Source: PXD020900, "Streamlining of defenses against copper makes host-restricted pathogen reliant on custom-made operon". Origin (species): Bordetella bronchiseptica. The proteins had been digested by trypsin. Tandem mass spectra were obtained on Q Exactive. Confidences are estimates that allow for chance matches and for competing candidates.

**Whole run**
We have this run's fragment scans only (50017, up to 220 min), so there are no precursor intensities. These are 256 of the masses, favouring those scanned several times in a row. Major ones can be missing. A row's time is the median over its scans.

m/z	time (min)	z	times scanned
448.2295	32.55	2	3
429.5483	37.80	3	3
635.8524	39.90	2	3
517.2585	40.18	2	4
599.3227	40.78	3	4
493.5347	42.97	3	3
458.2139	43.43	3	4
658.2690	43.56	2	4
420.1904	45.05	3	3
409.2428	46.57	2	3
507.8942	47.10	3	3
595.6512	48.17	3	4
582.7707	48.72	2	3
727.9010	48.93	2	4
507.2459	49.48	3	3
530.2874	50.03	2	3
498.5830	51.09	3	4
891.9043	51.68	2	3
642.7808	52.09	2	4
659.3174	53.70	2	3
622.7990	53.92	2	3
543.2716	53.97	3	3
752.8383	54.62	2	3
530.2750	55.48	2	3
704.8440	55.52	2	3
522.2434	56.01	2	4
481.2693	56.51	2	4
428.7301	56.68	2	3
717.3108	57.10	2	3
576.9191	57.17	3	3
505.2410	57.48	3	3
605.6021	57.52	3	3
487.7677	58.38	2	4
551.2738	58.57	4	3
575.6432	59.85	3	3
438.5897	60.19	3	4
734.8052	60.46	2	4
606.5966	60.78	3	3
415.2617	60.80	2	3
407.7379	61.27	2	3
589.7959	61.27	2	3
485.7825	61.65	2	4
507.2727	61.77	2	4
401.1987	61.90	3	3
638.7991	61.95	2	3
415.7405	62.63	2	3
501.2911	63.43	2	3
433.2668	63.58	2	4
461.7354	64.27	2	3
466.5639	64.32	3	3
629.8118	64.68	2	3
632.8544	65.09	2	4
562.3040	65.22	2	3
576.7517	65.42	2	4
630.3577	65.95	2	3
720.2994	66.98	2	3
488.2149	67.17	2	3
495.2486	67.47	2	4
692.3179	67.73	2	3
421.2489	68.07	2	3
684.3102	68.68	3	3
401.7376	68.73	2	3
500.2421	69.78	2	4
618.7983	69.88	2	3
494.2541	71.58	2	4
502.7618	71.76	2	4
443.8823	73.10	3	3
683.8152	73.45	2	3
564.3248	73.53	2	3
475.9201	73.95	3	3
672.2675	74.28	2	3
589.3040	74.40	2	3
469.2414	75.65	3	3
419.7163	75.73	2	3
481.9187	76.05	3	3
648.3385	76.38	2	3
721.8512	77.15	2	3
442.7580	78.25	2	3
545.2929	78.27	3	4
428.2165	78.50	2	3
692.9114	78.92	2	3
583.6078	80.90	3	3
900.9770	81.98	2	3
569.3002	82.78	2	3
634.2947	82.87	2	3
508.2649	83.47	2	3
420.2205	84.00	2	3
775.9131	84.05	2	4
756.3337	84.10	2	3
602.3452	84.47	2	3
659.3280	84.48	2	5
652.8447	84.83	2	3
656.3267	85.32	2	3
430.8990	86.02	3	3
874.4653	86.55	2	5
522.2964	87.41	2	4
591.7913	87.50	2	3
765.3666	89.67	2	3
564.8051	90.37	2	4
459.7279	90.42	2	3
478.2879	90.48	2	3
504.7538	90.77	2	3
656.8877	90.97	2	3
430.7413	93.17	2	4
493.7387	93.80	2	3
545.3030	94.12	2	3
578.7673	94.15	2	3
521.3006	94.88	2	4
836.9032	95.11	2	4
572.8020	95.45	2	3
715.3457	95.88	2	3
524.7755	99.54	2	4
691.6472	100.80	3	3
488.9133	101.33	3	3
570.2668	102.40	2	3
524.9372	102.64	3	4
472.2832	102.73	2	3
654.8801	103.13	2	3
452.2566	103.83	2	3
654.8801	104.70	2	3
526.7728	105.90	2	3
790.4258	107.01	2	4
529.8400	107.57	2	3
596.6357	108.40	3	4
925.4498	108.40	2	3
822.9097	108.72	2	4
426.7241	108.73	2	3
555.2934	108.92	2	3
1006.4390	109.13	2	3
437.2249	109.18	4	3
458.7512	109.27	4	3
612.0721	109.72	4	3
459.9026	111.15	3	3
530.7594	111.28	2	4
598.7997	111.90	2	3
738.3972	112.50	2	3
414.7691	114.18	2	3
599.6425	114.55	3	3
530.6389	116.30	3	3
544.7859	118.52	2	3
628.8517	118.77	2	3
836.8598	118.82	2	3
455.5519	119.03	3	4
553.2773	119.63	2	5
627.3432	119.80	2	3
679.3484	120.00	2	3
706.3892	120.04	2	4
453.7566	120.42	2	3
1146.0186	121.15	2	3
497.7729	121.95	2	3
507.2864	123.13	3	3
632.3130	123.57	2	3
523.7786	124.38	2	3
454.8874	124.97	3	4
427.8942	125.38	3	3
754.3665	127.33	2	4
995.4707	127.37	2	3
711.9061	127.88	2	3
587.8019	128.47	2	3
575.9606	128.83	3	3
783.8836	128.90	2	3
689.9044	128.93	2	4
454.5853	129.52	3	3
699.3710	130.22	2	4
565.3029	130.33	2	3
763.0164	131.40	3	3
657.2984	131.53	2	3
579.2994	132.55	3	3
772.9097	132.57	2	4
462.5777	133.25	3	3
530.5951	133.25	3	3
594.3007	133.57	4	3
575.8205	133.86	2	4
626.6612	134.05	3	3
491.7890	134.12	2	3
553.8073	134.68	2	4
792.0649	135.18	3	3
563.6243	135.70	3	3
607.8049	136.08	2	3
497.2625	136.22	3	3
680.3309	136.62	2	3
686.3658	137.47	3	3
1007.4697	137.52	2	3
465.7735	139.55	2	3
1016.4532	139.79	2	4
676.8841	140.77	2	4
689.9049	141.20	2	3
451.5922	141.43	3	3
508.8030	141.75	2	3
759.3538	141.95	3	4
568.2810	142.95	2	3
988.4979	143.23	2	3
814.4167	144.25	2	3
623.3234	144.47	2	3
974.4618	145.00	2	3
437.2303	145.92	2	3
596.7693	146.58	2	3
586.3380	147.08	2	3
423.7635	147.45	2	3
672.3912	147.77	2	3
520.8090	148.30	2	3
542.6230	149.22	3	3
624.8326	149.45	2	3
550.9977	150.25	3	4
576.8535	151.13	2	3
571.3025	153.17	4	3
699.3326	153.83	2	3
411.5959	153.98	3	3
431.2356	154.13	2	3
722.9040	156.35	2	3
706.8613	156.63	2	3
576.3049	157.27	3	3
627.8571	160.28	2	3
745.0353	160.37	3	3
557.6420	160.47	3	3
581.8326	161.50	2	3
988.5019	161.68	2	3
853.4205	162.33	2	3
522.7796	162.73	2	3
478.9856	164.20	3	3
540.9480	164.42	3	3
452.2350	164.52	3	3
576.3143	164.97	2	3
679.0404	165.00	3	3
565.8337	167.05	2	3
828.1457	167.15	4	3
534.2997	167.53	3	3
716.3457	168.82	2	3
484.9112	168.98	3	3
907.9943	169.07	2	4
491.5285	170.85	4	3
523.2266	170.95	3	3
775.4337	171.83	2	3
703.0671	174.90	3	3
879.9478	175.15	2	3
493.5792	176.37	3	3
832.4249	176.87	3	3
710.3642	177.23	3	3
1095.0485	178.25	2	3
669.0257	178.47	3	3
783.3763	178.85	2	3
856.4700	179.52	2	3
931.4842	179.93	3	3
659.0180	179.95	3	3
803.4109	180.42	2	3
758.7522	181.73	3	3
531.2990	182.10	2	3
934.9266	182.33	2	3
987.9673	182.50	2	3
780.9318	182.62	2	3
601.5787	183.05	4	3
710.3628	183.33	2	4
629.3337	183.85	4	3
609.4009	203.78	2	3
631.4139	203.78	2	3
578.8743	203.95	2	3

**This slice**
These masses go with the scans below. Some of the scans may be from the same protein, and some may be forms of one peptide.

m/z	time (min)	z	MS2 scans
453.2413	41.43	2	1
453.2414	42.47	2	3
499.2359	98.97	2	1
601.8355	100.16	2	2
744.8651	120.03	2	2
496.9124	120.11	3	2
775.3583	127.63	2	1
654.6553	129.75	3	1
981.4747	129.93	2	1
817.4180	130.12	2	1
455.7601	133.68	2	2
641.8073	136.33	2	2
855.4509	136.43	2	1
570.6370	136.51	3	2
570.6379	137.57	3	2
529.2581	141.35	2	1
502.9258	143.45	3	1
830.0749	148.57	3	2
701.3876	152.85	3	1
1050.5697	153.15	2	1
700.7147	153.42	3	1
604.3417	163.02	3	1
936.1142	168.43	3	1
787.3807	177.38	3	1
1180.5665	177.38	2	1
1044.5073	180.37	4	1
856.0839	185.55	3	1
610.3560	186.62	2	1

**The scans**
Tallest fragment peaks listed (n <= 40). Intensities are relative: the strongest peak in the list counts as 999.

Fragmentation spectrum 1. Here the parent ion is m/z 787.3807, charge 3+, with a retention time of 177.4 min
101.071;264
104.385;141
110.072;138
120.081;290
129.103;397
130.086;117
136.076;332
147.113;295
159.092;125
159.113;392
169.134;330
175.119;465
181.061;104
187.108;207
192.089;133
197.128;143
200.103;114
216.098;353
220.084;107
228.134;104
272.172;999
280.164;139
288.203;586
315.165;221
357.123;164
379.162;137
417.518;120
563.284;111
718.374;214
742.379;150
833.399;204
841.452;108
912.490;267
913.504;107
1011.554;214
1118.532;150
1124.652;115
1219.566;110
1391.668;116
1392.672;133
Ions assigned:
y1 +R: 175.119
y2 +I: 288.203
y6: 718.374
y7 +D: 833.399
y10 +GDL: 1118.532
y13 +TAT: 1391.668
b2 +SV: 187.108
b3 +Q: 315.165
a2: 159.113
Imm-Q: 101.071
y13 13C: 1392.672
Putative peptide: SVQASDGQPVTATGDLDSLDDIR (90%)
Protein: Arginine--tRNA ligase (argS, Q7WDQ0)
Likely co-fragmented peptide: SQYALVAVLNQDPR/2 at m/z 787.42, with b2 216.098, y2 272.172, b3 379.162, b5 563.284, y7 841.452, y8 912.490, y9 1011.554

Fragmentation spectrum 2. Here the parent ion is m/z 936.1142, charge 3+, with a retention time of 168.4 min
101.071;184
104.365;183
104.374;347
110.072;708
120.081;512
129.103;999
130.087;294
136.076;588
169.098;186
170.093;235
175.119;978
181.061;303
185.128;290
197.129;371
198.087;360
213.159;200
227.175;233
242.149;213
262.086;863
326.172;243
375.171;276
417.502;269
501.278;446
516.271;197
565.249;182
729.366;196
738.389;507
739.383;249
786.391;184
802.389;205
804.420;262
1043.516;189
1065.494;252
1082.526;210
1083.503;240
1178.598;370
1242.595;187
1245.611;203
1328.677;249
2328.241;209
Ions assigned: none
Putative peptide: no reliable match

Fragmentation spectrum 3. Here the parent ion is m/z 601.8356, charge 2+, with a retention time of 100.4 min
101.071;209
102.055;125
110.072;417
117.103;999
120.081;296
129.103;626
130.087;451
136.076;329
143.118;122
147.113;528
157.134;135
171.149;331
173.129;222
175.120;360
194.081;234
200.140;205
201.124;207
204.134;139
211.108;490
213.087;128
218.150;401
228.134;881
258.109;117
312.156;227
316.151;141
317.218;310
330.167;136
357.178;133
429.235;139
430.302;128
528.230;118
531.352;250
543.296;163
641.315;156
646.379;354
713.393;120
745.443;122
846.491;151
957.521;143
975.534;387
Ions assigned:
y1 +K: 147.113
y2 +A: 218.150
y3 +V: 317.218
y4 +L: 430.302
y5 +T: 531.352
y6 +D: 646.379
y7 +V: 745.443
y8 +T: 846.491
y9 +E: 975.534
b2 +VQ: 228.134
b3 +E: 357.178
y1-H2O: 129.103
y1-NH3: 130.087
y2-NH3: 201.124
y9-H2O: 957.521
y10-H2O(2+): 543.296
b2-NH3: 211.108
a2: 200.140
int QE: 258.109
int ETV-H2O: 312.156
int TVD: 316.151
int ETV: 330.167
int VDTL: 429.235
Imm-Q: 101.071
Imm-E: 102.055
Putative peptide: VQETVDTLVAK (99%)
Protein: Arginine--tRNA ligase (argS, Q7WDQ0)

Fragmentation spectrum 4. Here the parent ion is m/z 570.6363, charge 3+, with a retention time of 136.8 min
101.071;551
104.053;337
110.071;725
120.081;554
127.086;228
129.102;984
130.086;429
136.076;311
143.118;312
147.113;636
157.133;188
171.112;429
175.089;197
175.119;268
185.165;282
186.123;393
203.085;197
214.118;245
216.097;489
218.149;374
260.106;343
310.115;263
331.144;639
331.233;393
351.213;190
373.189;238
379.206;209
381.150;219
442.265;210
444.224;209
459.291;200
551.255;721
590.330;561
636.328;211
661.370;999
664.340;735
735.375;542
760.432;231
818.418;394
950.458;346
Ions assigned:
y1 +K: 147.113
y2 +A: 218.149
y3 +L: 331.233
y4 +Q: 459.291
y5 +M: 590.330
y6 +A: 661.370
y7 +V: 760.432
b2 +VA: 171.112
b4 +AH: 379.206
b6 +GD: 551.255
b7 +I: 664.340
b8 +A: 735.375
b10 +TN: 950.458
y1-H2O: 129.102
y1-NH3: 130.086
y4-NH3: 442.265
b9-H2O: 818.418
a2: 143.118
a4: 351.213
int AM-CO: 175.089
int NV-CO: 186.123
int AM: 203.085
int NV: 214.118
int TN: 216.097
int MQ: 260.106
int HGD: 310.115
int AMQ: 331.144
int MQL: 373.189
int AHGD: 381.150
int AMQL: 444.224
Imm-Q: 101.071
Imm-M: 104.053
Imm-H: 110.071
Putative peptide: VAAHGDIATNVAMQLAK (99%)
Protein: Arginine--tRNA ligase (argS, Q7WDQ0)

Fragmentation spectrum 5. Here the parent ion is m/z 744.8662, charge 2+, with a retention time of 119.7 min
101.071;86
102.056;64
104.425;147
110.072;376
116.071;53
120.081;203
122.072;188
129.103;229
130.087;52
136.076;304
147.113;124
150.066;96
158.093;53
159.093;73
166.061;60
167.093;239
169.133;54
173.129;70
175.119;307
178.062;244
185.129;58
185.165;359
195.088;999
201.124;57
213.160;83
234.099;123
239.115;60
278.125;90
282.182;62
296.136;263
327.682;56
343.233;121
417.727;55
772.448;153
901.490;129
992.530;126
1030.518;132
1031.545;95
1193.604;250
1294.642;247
Ions assigned:
y1 +R: 175.119
y7: 772.448
y8 +E: 901.490
y10 +YE: 1193.604
y11 +T: 1294.642
b2 +GH: 195.088
b3 +T: 296.136
y1-NH3: 158.093
b3-H2O: 278.125
a2: 167.093
int AL: 185.129
int HT: 239.115
Imm-E: 102.056
Imm-H: 110.072
Imm-Y: 136.076
Imm-W: 159.093
Putative peptide: GHTYEEGGALWLR (99%)
Protein: Arginine--tRNA ligase (argS, Q7WDQ0)

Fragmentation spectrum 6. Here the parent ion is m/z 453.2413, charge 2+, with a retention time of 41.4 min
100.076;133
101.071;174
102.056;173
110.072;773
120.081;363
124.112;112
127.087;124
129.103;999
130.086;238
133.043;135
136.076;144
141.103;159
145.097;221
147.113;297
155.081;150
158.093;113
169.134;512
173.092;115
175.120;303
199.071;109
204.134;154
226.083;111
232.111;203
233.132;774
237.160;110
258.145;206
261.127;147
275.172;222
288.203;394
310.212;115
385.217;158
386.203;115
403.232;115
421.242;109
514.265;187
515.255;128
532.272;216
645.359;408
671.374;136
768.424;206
Ions assigned:
y1 +K: 147.113
y2 +Q: 275.172
y3 +Q: 403.232
y4 +E: 532.272
y5 +L: 645.359
b2 +M[Oxidation]L: 261.127
y1-H2O: 129.103
y1-NH3: 130.086
y2-NH3: 258.145
y3-H2O: 385.217
y3-NH3: 386.203
y4-H2O: 514.265
b3-CH4SO: 310.212
a2: 233.132
parent-CH4SO(2+): 421.242
Imm-Q: 101.071
Imm-E: 102.056
Putative peptide: M[Oxidation]LLEQQK (99%)
Protein: Arginine--tRNA ligase (argS, Q7WDQ0)

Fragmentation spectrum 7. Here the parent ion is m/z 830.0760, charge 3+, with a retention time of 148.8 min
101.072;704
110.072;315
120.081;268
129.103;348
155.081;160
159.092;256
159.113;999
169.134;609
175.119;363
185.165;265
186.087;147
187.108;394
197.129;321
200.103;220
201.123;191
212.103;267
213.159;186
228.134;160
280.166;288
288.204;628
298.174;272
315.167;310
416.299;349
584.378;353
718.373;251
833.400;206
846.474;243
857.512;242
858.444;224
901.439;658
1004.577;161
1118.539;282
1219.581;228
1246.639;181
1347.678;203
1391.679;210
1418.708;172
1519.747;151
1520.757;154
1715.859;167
Relative to scan 1, this peptide measures about 128.09 Da heavier. Shared peaks include that scan's y1, y2, y6, y7, y10 and y13.
Ions assigned:
y1 +R: 175.119
y2 +I: 288.204
y6: 718.373
y7 +D: 833.400
y10 +GDL: 1118.539
y11 +T: 1219.581
y13 +TA: 1391.679
y16 +QPV: 1715.859
b9: 901.439
b3-NH3: 298.174
int SVQ: 315.167
Imm-Q: 101.072
Putative peptide: KSVQASDGQPVTATGDLDSLDDIR (90%)
Protein: Arginine--tRNA ligase (argS, Q7WDQ0)

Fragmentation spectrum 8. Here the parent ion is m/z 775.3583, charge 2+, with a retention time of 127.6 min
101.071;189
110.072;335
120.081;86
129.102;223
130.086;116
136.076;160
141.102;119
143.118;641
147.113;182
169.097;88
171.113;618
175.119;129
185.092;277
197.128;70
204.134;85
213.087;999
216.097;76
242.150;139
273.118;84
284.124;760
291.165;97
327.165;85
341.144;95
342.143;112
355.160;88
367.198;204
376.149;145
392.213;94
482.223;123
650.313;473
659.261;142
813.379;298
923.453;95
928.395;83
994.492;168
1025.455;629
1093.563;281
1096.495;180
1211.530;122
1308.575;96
Ions assigned:
y1 +K: 147.113
y3 +GY: 367.198
y4 +D: 482.223
y6 +PA: 650.313
y7 +Y: 813.379
y9 +PD: 1025.455
y10 +A: 1096.495
y11 +D: 1211.530
y12 +P: 1308.575
b2 +GI: 171.113
b3 +A: 242.150
y1-H2O: 129.102
y1-NH3: 130.086
a2: 143.118
int AP-CO: 141.102
int AP: 169.097
int PD-CO: 185.092
int PD: 213.087
int APD: 284.124
int PADG: 341.144
int APDA: 355.160
int PDY: 376.149
Imm-Y: 136.076
Putative peptide: GIAPDAPDYPADGYK (99%)
Protein: Arginine--tRNA ligase (argS, Q7WDQ0)

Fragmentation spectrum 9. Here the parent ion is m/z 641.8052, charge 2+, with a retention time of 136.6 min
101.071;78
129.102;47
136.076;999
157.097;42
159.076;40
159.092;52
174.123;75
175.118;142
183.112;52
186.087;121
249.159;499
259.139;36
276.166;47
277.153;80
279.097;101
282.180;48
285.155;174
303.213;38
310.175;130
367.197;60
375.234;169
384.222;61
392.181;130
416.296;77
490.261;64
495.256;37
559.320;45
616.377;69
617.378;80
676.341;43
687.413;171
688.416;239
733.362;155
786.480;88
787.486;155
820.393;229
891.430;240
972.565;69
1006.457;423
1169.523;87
Ions assigned:
y1 +R: 175.118
y2 +T: 276.166
y3 +V: 375.234
y4 +D: 490.261
y5 +W: 676.341
y6 +G: 733.362
y7 +S: 820.393
y8 +A: 891.430
y9 +D: 1006.457
y10 +Y: 1169.523
b2 +LY: 277.153
b3 +D: 392.181
a2: 249.159
int AS: 159.076
int YD: 279.097
Imm-Y: 136.076
Imm-W: 159.092
Putative peptide: LYDASGWDVTR (99%)
Protein: Arginine--tRNA ligase (argS, Q7WDQ0)

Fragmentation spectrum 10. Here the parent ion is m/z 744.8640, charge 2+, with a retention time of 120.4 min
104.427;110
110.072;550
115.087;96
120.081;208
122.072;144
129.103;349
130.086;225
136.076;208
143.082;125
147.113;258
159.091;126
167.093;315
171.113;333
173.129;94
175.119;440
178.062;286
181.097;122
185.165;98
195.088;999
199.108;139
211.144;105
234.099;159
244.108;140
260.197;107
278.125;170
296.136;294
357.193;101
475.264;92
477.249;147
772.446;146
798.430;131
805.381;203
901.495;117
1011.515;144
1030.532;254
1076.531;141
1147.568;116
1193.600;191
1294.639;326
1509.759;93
The same precursor as scan 5. Recurring here: that scan's b2, b3, y1, y7, y8, y10 and y11.
Ions assigned:
y1 +R: 175.119
y7: 772.446
y8 +E: 901.495
y9 +E: 1030.532
y10 +Y: 1193.600
y11 +T: 1294.639
b2 +GH: 195.088
b3 +T: 296.136
b3-H2O: 278.125
a2: 167.093
Imm-H: 110.072
Imm-Y: 136.076
Imm-W: 159.091
Putative peptide: GHTYEEGGALWLR (99%)
Protein: Arginine--tRNA ligase (argS, Q7WDQ0)

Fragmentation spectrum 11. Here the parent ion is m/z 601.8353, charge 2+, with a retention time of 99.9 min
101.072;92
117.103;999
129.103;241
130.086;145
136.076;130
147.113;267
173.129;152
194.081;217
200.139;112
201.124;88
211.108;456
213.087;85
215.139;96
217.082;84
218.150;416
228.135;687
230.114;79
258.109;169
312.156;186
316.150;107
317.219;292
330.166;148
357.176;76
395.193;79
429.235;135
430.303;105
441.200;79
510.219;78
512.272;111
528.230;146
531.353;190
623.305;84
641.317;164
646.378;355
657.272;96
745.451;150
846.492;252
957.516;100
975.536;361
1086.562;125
The same precursor as scan 3. Shared peaks include scan 3's y2, y3, y4, y5, y6, y7, y8 and y9.
Ions assigned:
y1 +K: 147.113
y2 +A: 218.150
y3 +V: 317.219
y4 +L: 430.303
y5 +T: 531.353
y6 +D: 646.378
y7 +V: 745.451
y8 +T: 846.492
y9 +E: 975.536
b2 +VQ: 228.135
b3 +E: 357.176
y1-H2O: 129.103
y1-NH3: 130.086
y2-NH3: 201.124
y10-NH3: 1086.562
b2-NH3: 211.108
b4-NH3: 441.200
a2: 200.139
int TL: 215.139
int DT: 217.082
int QE-CO: 230.114
int QE: 258.109
int ETV-H2O: 312.156
int TVD: 316.150
int ETV: 330.166
int VDTL: 429.235
Imm-Q: 101.072
Putative peptide: VQETVDTLVAK (99%)
Protein: Arginine--tRNA ligase (argS, Q7WDQ0)

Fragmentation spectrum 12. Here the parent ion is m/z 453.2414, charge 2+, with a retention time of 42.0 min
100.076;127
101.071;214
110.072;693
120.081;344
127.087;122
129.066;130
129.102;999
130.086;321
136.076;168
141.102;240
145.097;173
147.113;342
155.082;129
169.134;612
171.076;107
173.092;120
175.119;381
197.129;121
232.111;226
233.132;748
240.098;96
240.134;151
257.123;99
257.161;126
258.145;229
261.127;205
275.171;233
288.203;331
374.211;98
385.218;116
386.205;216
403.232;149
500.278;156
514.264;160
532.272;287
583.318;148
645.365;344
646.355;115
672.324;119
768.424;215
The same precursor as scan 6. Shared peaks include scan 6's b2, y1, y2, y3, y4 and y5.
Ions assigned:
y1 +K: 147.113
y2 +Q: 275.171
y3 +Q: 403.232
y4 +E: 532.272
y5 +L: 645.365
b2 +M[Oxidation]L: 261.127
b3 +L: 374.211
y1-H2O: 129.102
y1-NH3: 130.086
y2-H2O: 257.161
y2-NH3: 258.145
y3-H2O: 385.218
y3-NH3: 386.205
y4-H2O: 514.264
b2-CH4SO: 197.129
a2: 233.132
Imm-Q: 101.071
Putative peptide: M[Oxidation]LLEQQK (99%)
Protein: Arginine--tRNA ligase (argS, Q7WDQ0)

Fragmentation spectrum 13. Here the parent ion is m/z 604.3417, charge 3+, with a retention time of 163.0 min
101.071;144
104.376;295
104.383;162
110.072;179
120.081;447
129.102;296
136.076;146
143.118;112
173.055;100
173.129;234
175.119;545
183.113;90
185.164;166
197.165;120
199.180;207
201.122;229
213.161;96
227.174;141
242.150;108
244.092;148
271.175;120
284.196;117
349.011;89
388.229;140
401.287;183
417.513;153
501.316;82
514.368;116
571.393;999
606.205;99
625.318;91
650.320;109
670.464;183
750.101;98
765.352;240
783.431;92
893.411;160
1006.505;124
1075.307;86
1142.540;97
Ions assigned: none
Putative peptide: unassigned
Part of the spectrum fits: KLLDQGQAGDNVGILLR/3 at m/z 604.01, with y1 175.119, y3 401.287, y4 514.368, y5 571.393, y6 670.464, b7 783.431

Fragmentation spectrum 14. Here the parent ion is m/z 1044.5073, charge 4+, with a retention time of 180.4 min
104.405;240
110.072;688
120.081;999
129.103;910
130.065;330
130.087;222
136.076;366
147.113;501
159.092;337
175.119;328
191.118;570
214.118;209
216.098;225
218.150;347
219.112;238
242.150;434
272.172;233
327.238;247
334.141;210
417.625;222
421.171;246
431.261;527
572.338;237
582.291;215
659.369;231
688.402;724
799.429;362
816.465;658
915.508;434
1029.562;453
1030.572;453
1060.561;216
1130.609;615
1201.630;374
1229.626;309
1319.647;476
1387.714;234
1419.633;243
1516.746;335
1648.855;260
Ions assigned:
y1 +K: 147.113
y2 +A: 218.150
y4 +NV: 431.261
y7 +GSI: 688.402
y8 +Q: 816.465
y9 +V: 915.508
y10 +N: 1029.562
y11 +T: 1130.609
y12 +A: 1201.630
y14 +DA: 1387.714
y15 +E: 1516.746
b2 +AF: 219.112
b3 +D: 334.141
b4 +S: 421.171
b11: 1229.626
y1-H2O: 129.103
y1-NH3: 130.087
y8-NH3: 799.429
b16-H2O: 1648.855
a2: 191.118
int NV: 214.118
int TN: 216.098
Imm-H: 110.072
Imm-F: 120.081
Imm-Y: 136.076
Imm-W: 159.092
y10 13C: 1030.572
Putative peptide: AFDSFKPTHVVHSAAAYKDPDDWAEDAATNVQGSINVAK with an M+2 precursor (90%)
Protein: Polysaccharide biosynthesis protein (L490_4996, A0ABR4RG45)

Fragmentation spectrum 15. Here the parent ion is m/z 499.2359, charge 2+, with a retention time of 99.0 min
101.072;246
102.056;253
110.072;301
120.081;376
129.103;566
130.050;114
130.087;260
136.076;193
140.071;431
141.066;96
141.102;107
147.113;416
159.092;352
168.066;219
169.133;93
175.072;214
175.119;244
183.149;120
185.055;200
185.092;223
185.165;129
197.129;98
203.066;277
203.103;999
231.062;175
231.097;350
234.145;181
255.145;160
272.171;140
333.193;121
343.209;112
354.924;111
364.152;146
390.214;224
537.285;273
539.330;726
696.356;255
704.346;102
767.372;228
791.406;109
Ions assigned:
y1 +K: 147.113
y2 +W: 333.193
y3 +G: 390.214
y4 +F: 537.285
y6 +TE: 767.372
b2 +TE: 231.097
y1-H2O: 129.103
y1-NH3: 130.087
a2: 203.103
Imm-E: 102.056
Imm-F: 120.081
Imm-W: 159.092
Putative peptide: TETEFGWK (99%)
Protein: Polysaccharide biosynthesis protein (L490_4996, A0ABR4RG45)

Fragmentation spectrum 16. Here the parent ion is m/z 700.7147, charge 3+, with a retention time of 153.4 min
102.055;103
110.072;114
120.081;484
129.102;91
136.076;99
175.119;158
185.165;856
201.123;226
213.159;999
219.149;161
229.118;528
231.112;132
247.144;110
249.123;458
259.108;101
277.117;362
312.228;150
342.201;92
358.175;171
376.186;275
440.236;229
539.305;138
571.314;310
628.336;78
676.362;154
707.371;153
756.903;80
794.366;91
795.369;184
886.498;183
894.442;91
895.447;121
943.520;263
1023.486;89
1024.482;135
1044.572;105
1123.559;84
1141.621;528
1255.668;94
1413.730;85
Ions assigned:
y1 +R: 175.119
y4 +GHA: 440.236
y5 +V: 539.305
y6 +H: 676.362
y8 +PL: 886.498
y9 +G: 943.520
y10 +T: 1044.572
y11 +P: 1141.621
y11(2+): 571.314
y12 +N: 1255.668
y12(2+): 628.336
y14 +SA: 1413.730
y14(2+): 707.371
y15(2+) +V: 756.903
b2 +VL: 213.159
b3 +V: 312.228
a2: 185.165
int VE-CO: 201.123
int FV-CO: 219.149
int VE: 229.118
int FV: 247.144
int EF-CO: 249.123
int EF-H2O: 259.108
int EF: 277.117
int LVE: 342.201
int VEF-H2O: 358.175
int VEF: 376.186
Imm-E: 102.055
Imm-H: 110.072
Imm-F: 120.081
Putative peptide: VLVEFVSANPTGPLHVGHAR (99%)
Protein: Arginine--tRNA ligase (argS, Q7WDQ0)

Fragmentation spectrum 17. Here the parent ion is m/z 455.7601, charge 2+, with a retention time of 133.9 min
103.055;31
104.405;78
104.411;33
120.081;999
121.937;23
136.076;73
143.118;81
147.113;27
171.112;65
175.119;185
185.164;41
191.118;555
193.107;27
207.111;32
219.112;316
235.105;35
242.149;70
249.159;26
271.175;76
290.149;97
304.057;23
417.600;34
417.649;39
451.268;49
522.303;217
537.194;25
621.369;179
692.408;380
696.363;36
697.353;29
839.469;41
Ions assigned:
y1 +R: 175.119
y3 +YL: 451.268
y4 +A: 522.303
y5 +V: 621.369
y6 +A: 692.408
y7 +F: 839.469
b2 +AF: 219.112
b3 +A: 290.149
y2-NH3: 271.175
a2: 191.118
int AV-CO: 143.118
int AV: 171.112
int AY-CO: 207.111
int AY: 235.105
int AVA: 242.149
Imm-F: 120.081
Imm-Y: 136.076
Putative peptide: AFAVAYLR (99%)
Protein: Arginine--tRNA ligase (argS, Q7WDQ0)

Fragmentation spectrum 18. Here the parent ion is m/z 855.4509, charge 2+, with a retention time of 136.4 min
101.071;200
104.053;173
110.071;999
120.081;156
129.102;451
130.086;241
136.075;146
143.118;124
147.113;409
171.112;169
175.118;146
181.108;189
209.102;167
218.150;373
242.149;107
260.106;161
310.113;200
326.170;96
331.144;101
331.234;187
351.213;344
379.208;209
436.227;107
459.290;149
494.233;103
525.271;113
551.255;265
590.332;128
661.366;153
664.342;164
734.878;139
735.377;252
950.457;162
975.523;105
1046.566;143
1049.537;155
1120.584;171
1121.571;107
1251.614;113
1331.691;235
The same neutral mass as scan 4, in a different charge state and at about the same time. Recurring here: scan 4's b8, b10, y1, y2, y3, y4, y5 and y6.
Ions assigned:
y1 +K: 147.113
y2 +A: 218.150
y3 +L: 331.234
y4 +Q: 459.290
y5 +M: 590.332
y6 +A: 661.366
y9 +TNV: 975.523
y10 +A: 1046.566
y13 +GDI: 1331.691
y14(2+) +H: 734.878
b2 +VA: 171.112
b3 +A: 242.149
b4 +H: 379.208
b5 +G: 436.227
b6 +D: 551.255
b7 +I: 664.342
b8 +A: 735.377
b10 +TN: 950.457
b11 +V: 1049.537
b11(2+): 525.271
b12 +A: 1120.584
b13 +M: 1251.614
y1-H2O: 129.102
y1-NH3: 130.086
a2: 143.118
a4: 351.213
int AH-CO: 181.108
int AH: 209.102
int MQ: 260.106
int HGD: 310.113
int AMQ: 331.144
Imm-Q: 101.071
Imm-M: 104.053
Imm-H: 110.071
Putative peptide: VAAHGDIATNVAMQLAK (99%)
Protein: Arginine--tRNA ligase (argS, Q7WDQ0)

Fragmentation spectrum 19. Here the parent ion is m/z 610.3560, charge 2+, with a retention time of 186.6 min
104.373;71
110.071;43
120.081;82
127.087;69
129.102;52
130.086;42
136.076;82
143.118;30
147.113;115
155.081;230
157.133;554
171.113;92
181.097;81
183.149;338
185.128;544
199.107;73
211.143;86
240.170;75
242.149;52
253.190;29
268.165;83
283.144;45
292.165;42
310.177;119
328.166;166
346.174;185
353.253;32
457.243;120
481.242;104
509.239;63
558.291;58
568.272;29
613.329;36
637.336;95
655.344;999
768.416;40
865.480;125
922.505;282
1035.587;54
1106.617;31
Ions assigned:
y1 +K: 147.113
y2 +Y: 310.177
y3 +F: 457.243
y4 +T: 558.291
y5 +P: 655.344
y7 +PI: 865.480
y8 +G: 922.505
y9 +I: 1035.587
y10 +A: 1106.617
b2 +LA: 185.128
y1-H2O: 129.102
y1-NH3: 130.086
y2-H2O: 292.165
y5-H2O: 637.336
a2: 157.133
int GP-CO: 127.087
int IG-CO: 143.118
int GP: 155.081
int IG: 171.113
int PT-H2O: 181.097
int PI-CO: 183.149
int PT: 199.107
int PI: 211.143
int AIG: 242.149
int IGP: 268.165
int PTF-H2O: 328.166
int PTF: 346.174
int PTFY: 509.239
Imm-F: 120.081
Imm-Y: 136.076
Putative peptide: LAIGPIPTFYK (99%)
Protein: Polysaccharide biosynthesis protein (L490_4996, A0ABR4RG45)

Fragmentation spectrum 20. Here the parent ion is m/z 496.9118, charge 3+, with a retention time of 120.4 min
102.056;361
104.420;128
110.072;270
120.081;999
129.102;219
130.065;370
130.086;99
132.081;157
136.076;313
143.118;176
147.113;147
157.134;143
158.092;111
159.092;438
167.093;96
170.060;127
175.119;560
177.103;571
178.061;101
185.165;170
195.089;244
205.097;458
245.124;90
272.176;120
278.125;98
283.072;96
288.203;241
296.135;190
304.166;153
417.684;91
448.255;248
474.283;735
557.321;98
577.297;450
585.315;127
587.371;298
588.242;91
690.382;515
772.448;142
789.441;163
Same neutral mass as scan 10, at another charge and at about the same time. Recurring here: that scan's b2, b3, y1 and y7.
Ions assigned:
y1 +R: 175.119
y2 +L: 288.203
y3 +W: 474.283
y4 +L: 587.371
y7 +GGA: 772.448
b2 +GH: 195.089
b3 +T: 296.135
b5 +YE: 588.242
y1-NH3: 158.092
b3-H2O: 278.125
a2: 167.093
Imm-E: 102.056
Imm-H: 110.072
Imm-Y: 136.076
Imm-W: 159.092
Putative peptide: GHTYEEGGALWLR (99%)
Protein: Arginine--tRNA ligase (argS, Q7WDQ0)

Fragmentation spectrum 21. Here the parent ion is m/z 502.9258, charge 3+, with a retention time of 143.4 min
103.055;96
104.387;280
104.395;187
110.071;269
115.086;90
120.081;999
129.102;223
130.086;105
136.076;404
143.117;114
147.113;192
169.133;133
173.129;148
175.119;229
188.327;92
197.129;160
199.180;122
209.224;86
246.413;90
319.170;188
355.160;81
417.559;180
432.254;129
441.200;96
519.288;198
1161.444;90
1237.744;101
Ions assigned: none
Putative peptide: not identified

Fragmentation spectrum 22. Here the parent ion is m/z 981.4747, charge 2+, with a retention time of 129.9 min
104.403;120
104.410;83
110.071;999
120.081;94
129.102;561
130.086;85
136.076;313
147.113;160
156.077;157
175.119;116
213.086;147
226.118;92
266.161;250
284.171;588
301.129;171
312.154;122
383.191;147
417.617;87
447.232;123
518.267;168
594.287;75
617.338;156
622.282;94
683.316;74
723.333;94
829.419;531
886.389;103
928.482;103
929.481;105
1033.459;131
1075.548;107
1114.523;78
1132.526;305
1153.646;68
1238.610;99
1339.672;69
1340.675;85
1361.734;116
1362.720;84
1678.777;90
Ions assigned:
y1 +K: 147.113
y2 +H: 284.171
y3 +Y: 447.232
y4 +A: 518.267
y5 +V: 617.338
y7 +PD: 829.419
y8 +V: 928.482
y9 +F: 1075.548
y10 +Y: 1238.610
y11 +T: 1339.672
b6: 622.282
b7 +T: 723.333
b8 +Y: 886.389
b9 +F: 1033.459
b10 +V: 1132.526
y1-H2O: 129.102
y1-NH3: 130.086
y2-H2O: 266.161
b10-H2O: 1114.523
a6: 594.287
int PD: 213.086
int YH: 301.129
int VPD: 312.154
int PDVA: 383.191
int PDVAYH: 683.316
Imm-H: 110.071
Imm-F: 120.081
Imm-Y: 136.076
y8 13C: 929.481
y11 13C: 1340.675
Putative peptide: KSEGGYTYFVPDVAYHK with an M+1 precursor (99%)
Protein: Arginine--tRNA ligase (argS, Q7WDQ0)

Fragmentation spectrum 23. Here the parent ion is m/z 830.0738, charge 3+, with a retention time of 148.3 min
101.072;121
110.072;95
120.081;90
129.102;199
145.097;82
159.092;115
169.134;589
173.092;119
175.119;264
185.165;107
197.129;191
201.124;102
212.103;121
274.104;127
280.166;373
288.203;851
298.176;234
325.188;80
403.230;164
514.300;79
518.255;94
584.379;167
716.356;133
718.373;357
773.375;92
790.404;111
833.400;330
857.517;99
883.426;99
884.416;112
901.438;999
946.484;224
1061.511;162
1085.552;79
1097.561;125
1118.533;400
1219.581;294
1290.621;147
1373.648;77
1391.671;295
Same precursor as scan 7. Recurring here: scan 7's b9, y1, y2, y6, y7, y10, y11 and y13.
Ions assigned:
y1 +R: 175.119
y2 +I: 288.203
y3 +D: 403.230
y4 +D: 518.255
y6 +SL: 718.373
y7 +D: 833.400
y8 +L: 946.484
y9 +D: 1061.511
y10 +G: 1118.533
y11 +T: 1219.581
y12 +A: 1290.621
y13 +T: 1391.671
b5: 514.300
b7 +SD: 716.356
b8 +G: 773.375
b9 +Q: 901.438
b11 +PV: 1097.561
y13-H2O: 1373.648
b3-NH3: 298.176
b9-H2O: 883.426
b9-NH3: 884.416
int TA-CO: 145.097
int PV-CO: 169.134
int TA: 173.092
int PV: 197.129
int VT: 201.124
int ASD: 274.104
int QPV: 325.188
Imm-Q: 101.072
Putative peptide: KSVQASDGQPVTATGDLDSLDDIR (99%)
Protein: Arginine--tRNA ligase (argS, Q7WDQ0)

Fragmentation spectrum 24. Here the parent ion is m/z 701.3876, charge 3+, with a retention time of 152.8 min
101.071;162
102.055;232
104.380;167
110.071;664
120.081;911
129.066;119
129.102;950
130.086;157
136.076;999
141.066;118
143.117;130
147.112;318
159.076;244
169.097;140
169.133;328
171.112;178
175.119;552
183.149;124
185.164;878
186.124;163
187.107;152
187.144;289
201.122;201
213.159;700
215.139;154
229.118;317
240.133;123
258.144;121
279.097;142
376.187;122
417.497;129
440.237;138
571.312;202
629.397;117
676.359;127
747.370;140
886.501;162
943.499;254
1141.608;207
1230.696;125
Ions assigned:
y1 +R: 175.119
y4 +GHA: 440.237
y6 +HV: 676.359
y8 +PL: 886.501
y11 +PTG: 1141.608
y11(2+): 571.312
b2 +VL: 213.159
a2: 185.164
int VSA-H2O: 240.133
int VSA: 258.144
int VEF: 376.187
Imm-E: 102.055
Imm-H: 110.071
Imm-F: 120.081
Putative peptide: VLVEFVSANPTGPLHVGHAR with an M+2 precursor (85%)
Protein: Arginine--tRNA ligase (argS, Q7WDQ0)

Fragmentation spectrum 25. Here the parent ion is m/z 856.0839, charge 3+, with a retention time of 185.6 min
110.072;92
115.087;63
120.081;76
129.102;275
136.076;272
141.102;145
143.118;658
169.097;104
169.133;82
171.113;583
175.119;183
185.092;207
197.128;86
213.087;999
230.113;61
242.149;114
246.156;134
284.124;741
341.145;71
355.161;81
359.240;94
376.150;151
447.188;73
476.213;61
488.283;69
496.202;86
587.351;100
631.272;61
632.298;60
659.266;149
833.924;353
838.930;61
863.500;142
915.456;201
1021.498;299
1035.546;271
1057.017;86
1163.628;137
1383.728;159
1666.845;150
Compared with scan 8, the neutral mass is about 1016.53 Da heavier. Recurring here: scan 8's b2 and b3. Moved by the same mass: scan 8's y3 to 1383.728 (y12 here), y6 to 1666.845 (y15 here).
Ions assigned:
y1 +R: 175.119
y2 +A: 246.156
y3 +I: 359.240
y4 +E: 488.283
y5 +V: 587.351
y7 +YI: 863.500
y9 +GD: 1035.546
y12 +GYK: 1383.728
y15 +PAD: 1666.845
y15(2+): 833.924
y16(2+) +Y: 915.456
y18(2+) +PD: 1021.498
y19(2+) +A: 1057.017
b2 +GI: 171.113
b3 +A: 242.149
a2: 143.118
int AP-CO: 141.102
int AP: 169.097
int PD-CO: 185.092
int PD: 213.087
int APD: 284.124
int PADG: 341.145
int APDA: 355.161
int PDY: 376.150
int APDY: 447.188
int PDAPD: 496.202
int PDAPDY: 659.266
Imm-Y: 136.076
Putative peptide: GIAPDAPDYPADGYKGDYIVEIAR (99%)
Protein: Arginine--tRNA ligase (argS, Q7WDQ0)

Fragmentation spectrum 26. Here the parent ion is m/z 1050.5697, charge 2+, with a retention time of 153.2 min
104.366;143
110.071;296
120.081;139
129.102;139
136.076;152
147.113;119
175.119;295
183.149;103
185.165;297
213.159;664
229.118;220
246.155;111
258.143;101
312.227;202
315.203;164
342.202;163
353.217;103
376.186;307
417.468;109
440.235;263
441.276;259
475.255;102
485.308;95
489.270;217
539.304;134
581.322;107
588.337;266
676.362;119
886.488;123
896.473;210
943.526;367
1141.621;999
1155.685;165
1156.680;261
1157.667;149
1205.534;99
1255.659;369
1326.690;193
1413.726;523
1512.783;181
The same neutral mass as scan 16, at another charge and at about the same time. The peaks in common include that scan's y4, y5, y6, y8, y9, y11, y12 and y14.
Ions assigned:
y1 +R: 175.119
y2 +A: 246.155
y4 +GH: 440.235
y5 +V: 539.304
y6 +H: 676.362
y8 +PL: 886.488
y9 +G: 943.526
y11 +PT: 1141.621
y12 +N: 1255.659
y13 +A: 1326.690
y14 +S: 1413.726
y15 +V: 1512.783
b2 +VL: 213.159
b3 +V: 312.227
b5 +EF: 588.337
a2: 185.165
int VE: 229.118
int VSA: 258.143
int LVE: 342.202
int VEF: 376.186
int VEFV: 475.255
int LVEF: 489.270
Imm-H: 110.071
Imm-F: 120.081
Putative peptide: VLVEFVSANPTGPLHVGHAR (99%)
Protein: Arginine--tRNA ligase (argS, Q7WDQ0)

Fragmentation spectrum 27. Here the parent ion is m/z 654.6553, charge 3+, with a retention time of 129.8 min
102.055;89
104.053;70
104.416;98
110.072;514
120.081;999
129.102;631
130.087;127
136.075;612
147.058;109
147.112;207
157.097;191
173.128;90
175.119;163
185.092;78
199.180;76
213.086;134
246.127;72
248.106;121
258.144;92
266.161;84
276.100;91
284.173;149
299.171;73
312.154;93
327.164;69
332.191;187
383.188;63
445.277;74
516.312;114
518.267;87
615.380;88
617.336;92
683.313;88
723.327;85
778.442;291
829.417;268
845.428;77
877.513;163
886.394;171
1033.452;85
Ions assigned:
y1 +K: 147.112
y2 +H: 284.173
y4 +AY: 518.267
y5 +V: 617.336
y7 +PD: 829.417
b7: 723.327
b8 +Y: 886.394
b9 +F: 1033.452
y1-H2O: 129.102
y1-NH3: 130.087
y2-H2O: 266.161
b3-H2O: 327.164
int PD-CO: 185.092
int PD: 213.086
int VPD: 312.154
int PDVA: 383.188
int PDVAYH: 683.313
Imm-E: 102.055
Imm-H: 110.072
Imm-F: 120.081
Imm-Y: 136.075
Putative peptide: KSEGGYTYFVPDVAYHK with an M+1 precursor (99%)
Protein: Arginine--tRNA ligase (argS, Q7WDQ0)

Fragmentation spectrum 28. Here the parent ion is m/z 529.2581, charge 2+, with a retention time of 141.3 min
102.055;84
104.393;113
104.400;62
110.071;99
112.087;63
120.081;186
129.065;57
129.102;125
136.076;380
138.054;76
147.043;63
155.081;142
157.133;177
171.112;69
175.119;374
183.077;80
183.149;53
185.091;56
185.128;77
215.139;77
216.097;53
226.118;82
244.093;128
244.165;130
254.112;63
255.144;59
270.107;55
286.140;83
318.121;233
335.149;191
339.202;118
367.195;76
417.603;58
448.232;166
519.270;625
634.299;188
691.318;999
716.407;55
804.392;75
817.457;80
Ions assigned:
y1 +R: 175.119
y2 +C[Carbamidomethyl]: 335.149
y3 +I: 448.232
y4 +A: 519.270
y5 +D: 634.299
y6 +G: 691.318
y7 +L: 804.392
b2 +[Gln->pyro-Glu]-QA: 183.077
b3 +A: 254.112
b4 +L: 367.195
y2-NH3: 318.121
a2: 155.081
a3: 226.118
a4: 339.202
int AL-CO: 157.133
int LG: 171.112
int AL: 185.128
int GDA: 244.093
int LGD: 286.140
Imm-R-NH3: 112.087
Putative peptide: [Gln->pyro-Glu]-QAALGDAIC[Carbamidomethyl]R (99%)
Protein: Arginine--tRNA ligase (argS, Q7WDQ0)

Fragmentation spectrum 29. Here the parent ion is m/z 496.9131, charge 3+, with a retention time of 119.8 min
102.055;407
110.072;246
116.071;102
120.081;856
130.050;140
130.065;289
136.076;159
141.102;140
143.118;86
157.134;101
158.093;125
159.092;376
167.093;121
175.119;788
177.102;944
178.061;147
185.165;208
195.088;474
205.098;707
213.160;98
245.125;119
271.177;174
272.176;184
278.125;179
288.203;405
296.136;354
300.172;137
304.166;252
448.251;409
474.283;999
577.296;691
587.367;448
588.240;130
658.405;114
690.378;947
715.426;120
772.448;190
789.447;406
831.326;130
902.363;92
The same neutral mass as scan 5, at another charge and at about the same time. The peaks in common include that scan's b2, b3, y1 and y7.
Ions assigned:
y1 +R: 175.119
y2 +L: 288.203
y3 +W: 474.283
y4 +L: 587.367
y5 +A: 658.405
y6 +G: 715.426
y7 +G: 772.448
b2 +GH: 195.088
b3 +T: 296.136
b5 +YE: 588.240
b8 +EGG: 831.326
b9 +A: 902.363
y1-NH3: 158.093
y2-NH3: 271.177
b3-H2O: 278.125
a2: 167.093
int LW-CO: 272.176
int LW: 300.172
Imm-E: 102.055
Imm-H: 110.072
Imm-Y: 136.076
Imm-W: 159.092
Putative peptide: GHTYEEGGALWLR (99%)
Protein: Arginine--tRNA ligase (argS, Q7WDQ0)

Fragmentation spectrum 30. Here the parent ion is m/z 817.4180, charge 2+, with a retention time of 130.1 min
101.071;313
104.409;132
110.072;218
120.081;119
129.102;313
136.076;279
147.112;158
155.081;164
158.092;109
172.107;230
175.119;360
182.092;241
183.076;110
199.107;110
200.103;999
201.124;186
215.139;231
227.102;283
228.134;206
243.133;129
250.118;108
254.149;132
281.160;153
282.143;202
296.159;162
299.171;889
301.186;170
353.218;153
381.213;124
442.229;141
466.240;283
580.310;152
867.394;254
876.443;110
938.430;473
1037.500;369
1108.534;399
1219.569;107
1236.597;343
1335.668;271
Ions assigned:
y1 +R: 175.119
y4 +AYG: 466.240
y8: 867.394
y9 +A: 938.430
y10 +V: 1037.500
y11 +A: 1108.534
y12 +Q: 1236.597
y13 +V: 1335.668
b2 +QA: 200.103
b3 +V: 299.171
y1-NH3: 158.092
y12-NH3: 1219.569
b2-H2O: 182.092
b2-NH3: 183.076
b3-H2O: 281.160
b3-NH3: 282.143
b4-NH3: 381.213
b6-NH3: 580.310
a1: 101.071
a2: 172.107
int VQ: 228.134
Imm-Y: 136.076
Putative peptide: QAVVQAVASQADAYGR (99%)
Protein: Arginine--tRNA ligase (argS, Q7WDQ0)

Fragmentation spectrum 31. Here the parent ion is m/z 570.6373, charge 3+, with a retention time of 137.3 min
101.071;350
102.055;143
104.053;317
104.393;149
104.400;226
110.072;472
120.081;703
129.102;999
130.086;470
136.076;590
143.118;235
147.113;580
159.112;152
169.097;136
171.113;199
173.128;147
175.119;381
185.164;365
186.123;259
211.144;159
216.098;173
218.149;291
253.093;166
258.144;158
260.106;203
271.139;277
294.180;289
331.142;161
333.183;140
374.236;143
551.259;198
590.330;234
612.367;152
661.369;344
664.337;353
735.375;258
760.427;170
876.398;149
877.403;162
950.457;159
Same neutral mass as scan 18, at another charge. The peaks in common include that scan's b6, b7, b8, b10, y1, y2, y5 and y6.
Ions assigned:
y1 +K: 147.113
y2 +A: 218.149
y5 +MQL: 590.330
y6 +A: 661.369
y7 +V: 760.427
b2 +VA: 171.113
b6: 551.259
b7 +I: 664.337
b8 +A: 735.375
b10 +TN: 950.457
y1-H2O: 129.102
y1-NH3: 130.086
a2: 143.118
int AMQ: 331.142
Imm-Q: 101.071
Imm-M: 104.053
Imm-H: 110.072
Putative peptide: VAAHGDIATNVAMQLAK (99%)
Protein: Arginine--tRNA ligase (argS, Q7WDQ0)

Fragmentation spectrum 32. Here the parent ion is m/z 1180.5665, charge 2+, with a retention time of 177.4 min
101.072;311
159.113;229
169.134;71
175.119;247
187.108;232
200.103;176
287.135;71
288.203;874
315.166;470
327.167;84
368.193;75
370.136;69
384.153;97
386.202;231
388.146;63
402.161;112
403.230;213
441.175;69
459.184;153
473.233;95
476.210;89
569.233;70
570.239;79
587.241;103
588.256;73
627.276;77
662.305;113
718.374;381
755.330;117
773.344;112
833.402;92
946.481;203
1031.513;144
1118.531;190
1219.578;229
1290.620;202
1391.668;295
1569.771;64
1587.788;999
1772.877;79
Same neutral mass as scan 1, at another charge and at about the same time. Recurring here: that scan's b2, b3, y1, y2, y6, y7, y10 and y13.
Ions assigned:
y1 +R: 175.119
y2 +I: 288.203
y3 +D: 403.230
y6 +SLD: 718.374
y7 +D: 833.402
y8 +L: 946.481
y10 +GD: 1118.531
y11 +T: 1219.578
y12 +A: 1290.620
y13 +T: 1391.668
y15 +PV: 1587.788
y17 +GQ: 1772.877
b2 +SV: 187.108
b3 +Q: 315.166
b4 +A: 386.202
b5 +S: 473.233
b8 +DGQ: 773.344
y15-H2O: 1569.771
b4-H2O: 368.193
b7-H2O: 627.276
b8-H2O: 755.330
a2: 159.113
int QA: 200.103
int QAS: 287.135
int SDGQ: 388.146
int QASD: 402.161
Imm-Q: 101.072
Putative peptide: SVQASDGQPVTATGDLDSLDDIR (99%)
Protein: Arginine--tRNA ligase (argS, Q7WDQ0)

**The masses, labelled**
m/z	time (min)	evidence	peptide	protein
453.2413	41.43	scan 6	M[Oxidation]LLEQQK	argS
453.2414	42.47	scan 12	M[Oxidation]LLEQQK	argS
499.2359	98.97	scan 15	TETEFGWK	Polysaccharide biosynthesis protein (A0ABR4RG45)
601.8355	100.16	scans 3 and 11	VQETVDTLVAK	argS
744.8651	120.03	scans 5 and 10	GHTYEEGGALWLR	argS
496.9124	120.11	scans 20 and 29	GHTYEEGGALWLR	argS
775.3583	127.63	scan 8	GIAPDAPDYPADGYK	argS
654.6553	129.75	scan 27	KSEGGYTYFVPDVAYHK with an M+1 precursor	argS
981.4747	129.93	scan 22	KSEGGYTYFVPDVAYHK with an M+1 precursor	argS
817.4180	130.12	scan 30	QAVVQAVASQADAYGR	argS
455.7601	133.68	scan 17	AFAVAYLR	argS
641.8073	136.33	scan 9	LYDASGWDVTR	argS
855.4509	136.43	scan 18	VAAHGDIATNVAMQLAK	argS
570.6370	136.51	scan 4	VAAHGDIATNVAMQLAK	argS
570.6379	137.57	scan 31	VAAHGDIATNVAMQLAK	argS
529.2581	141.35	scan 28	[Gln->pyro-Glu]-QAALGDAIC[Carbamidomethyl]R	argS
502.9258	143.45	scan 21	unknown	-
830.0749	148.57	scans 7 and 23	KSVQASDGQPVTATGDLDSLDDIR	argS
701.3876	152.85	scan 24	VLVEFVSANPTGPLHVGHAR with an M+2 precursor	argS
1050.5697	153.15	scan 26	VLVEFVSANPTGPLHVGHAR	argS
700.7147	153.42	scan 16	VLVEFVSANPTGPLHVGHAR	argS
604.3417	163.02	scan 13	unknown	-
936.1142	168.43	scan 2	unknown	-
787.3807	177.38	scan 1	SVQASDGQPVTATGDLDSLDDIR	argS
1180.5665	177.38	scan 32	SVQASDGQPVTATGDLDSLDDIR	argS
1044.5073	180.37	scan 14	AFDSFKPTHVVHSAAAYKDPDDWAEDAATNVQGSINVAK with an M+2 precursor	Polysaccharide biosynthesis protein (A0ABR4RG45)
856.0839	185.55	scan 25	GIAPDAPDYPADGYKGDYIVEIAR	argS
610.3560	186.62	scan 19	LAIGPIPTFYK	Polysaccharide biosynthesis protein (A0ABR4RG45)

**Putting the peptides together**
- Scans 1, 3, 4, 5, 6, 7, 8, 9, 10, 11, 12, 16, 17, 18, 20, 22, 23, 24, 25, 26, 27, 28, 29, 30, 31 and 32: 14 peptides of Arginine--tRNA ligase (argS, Q7WDQ0). These scans cover residues 1-7, 35-51, 99-114, 122-162, 186-209, 215-246, 275-298 and 314-330 of its 561 residues.
- Scans 14, 15 and 19: 3 peptides of Polysaccharide biosynthesis protein (L490_4996, A0ABR4RG45). These scans cover residues 63-101, 171-181 and 270-277 of its 310 residues.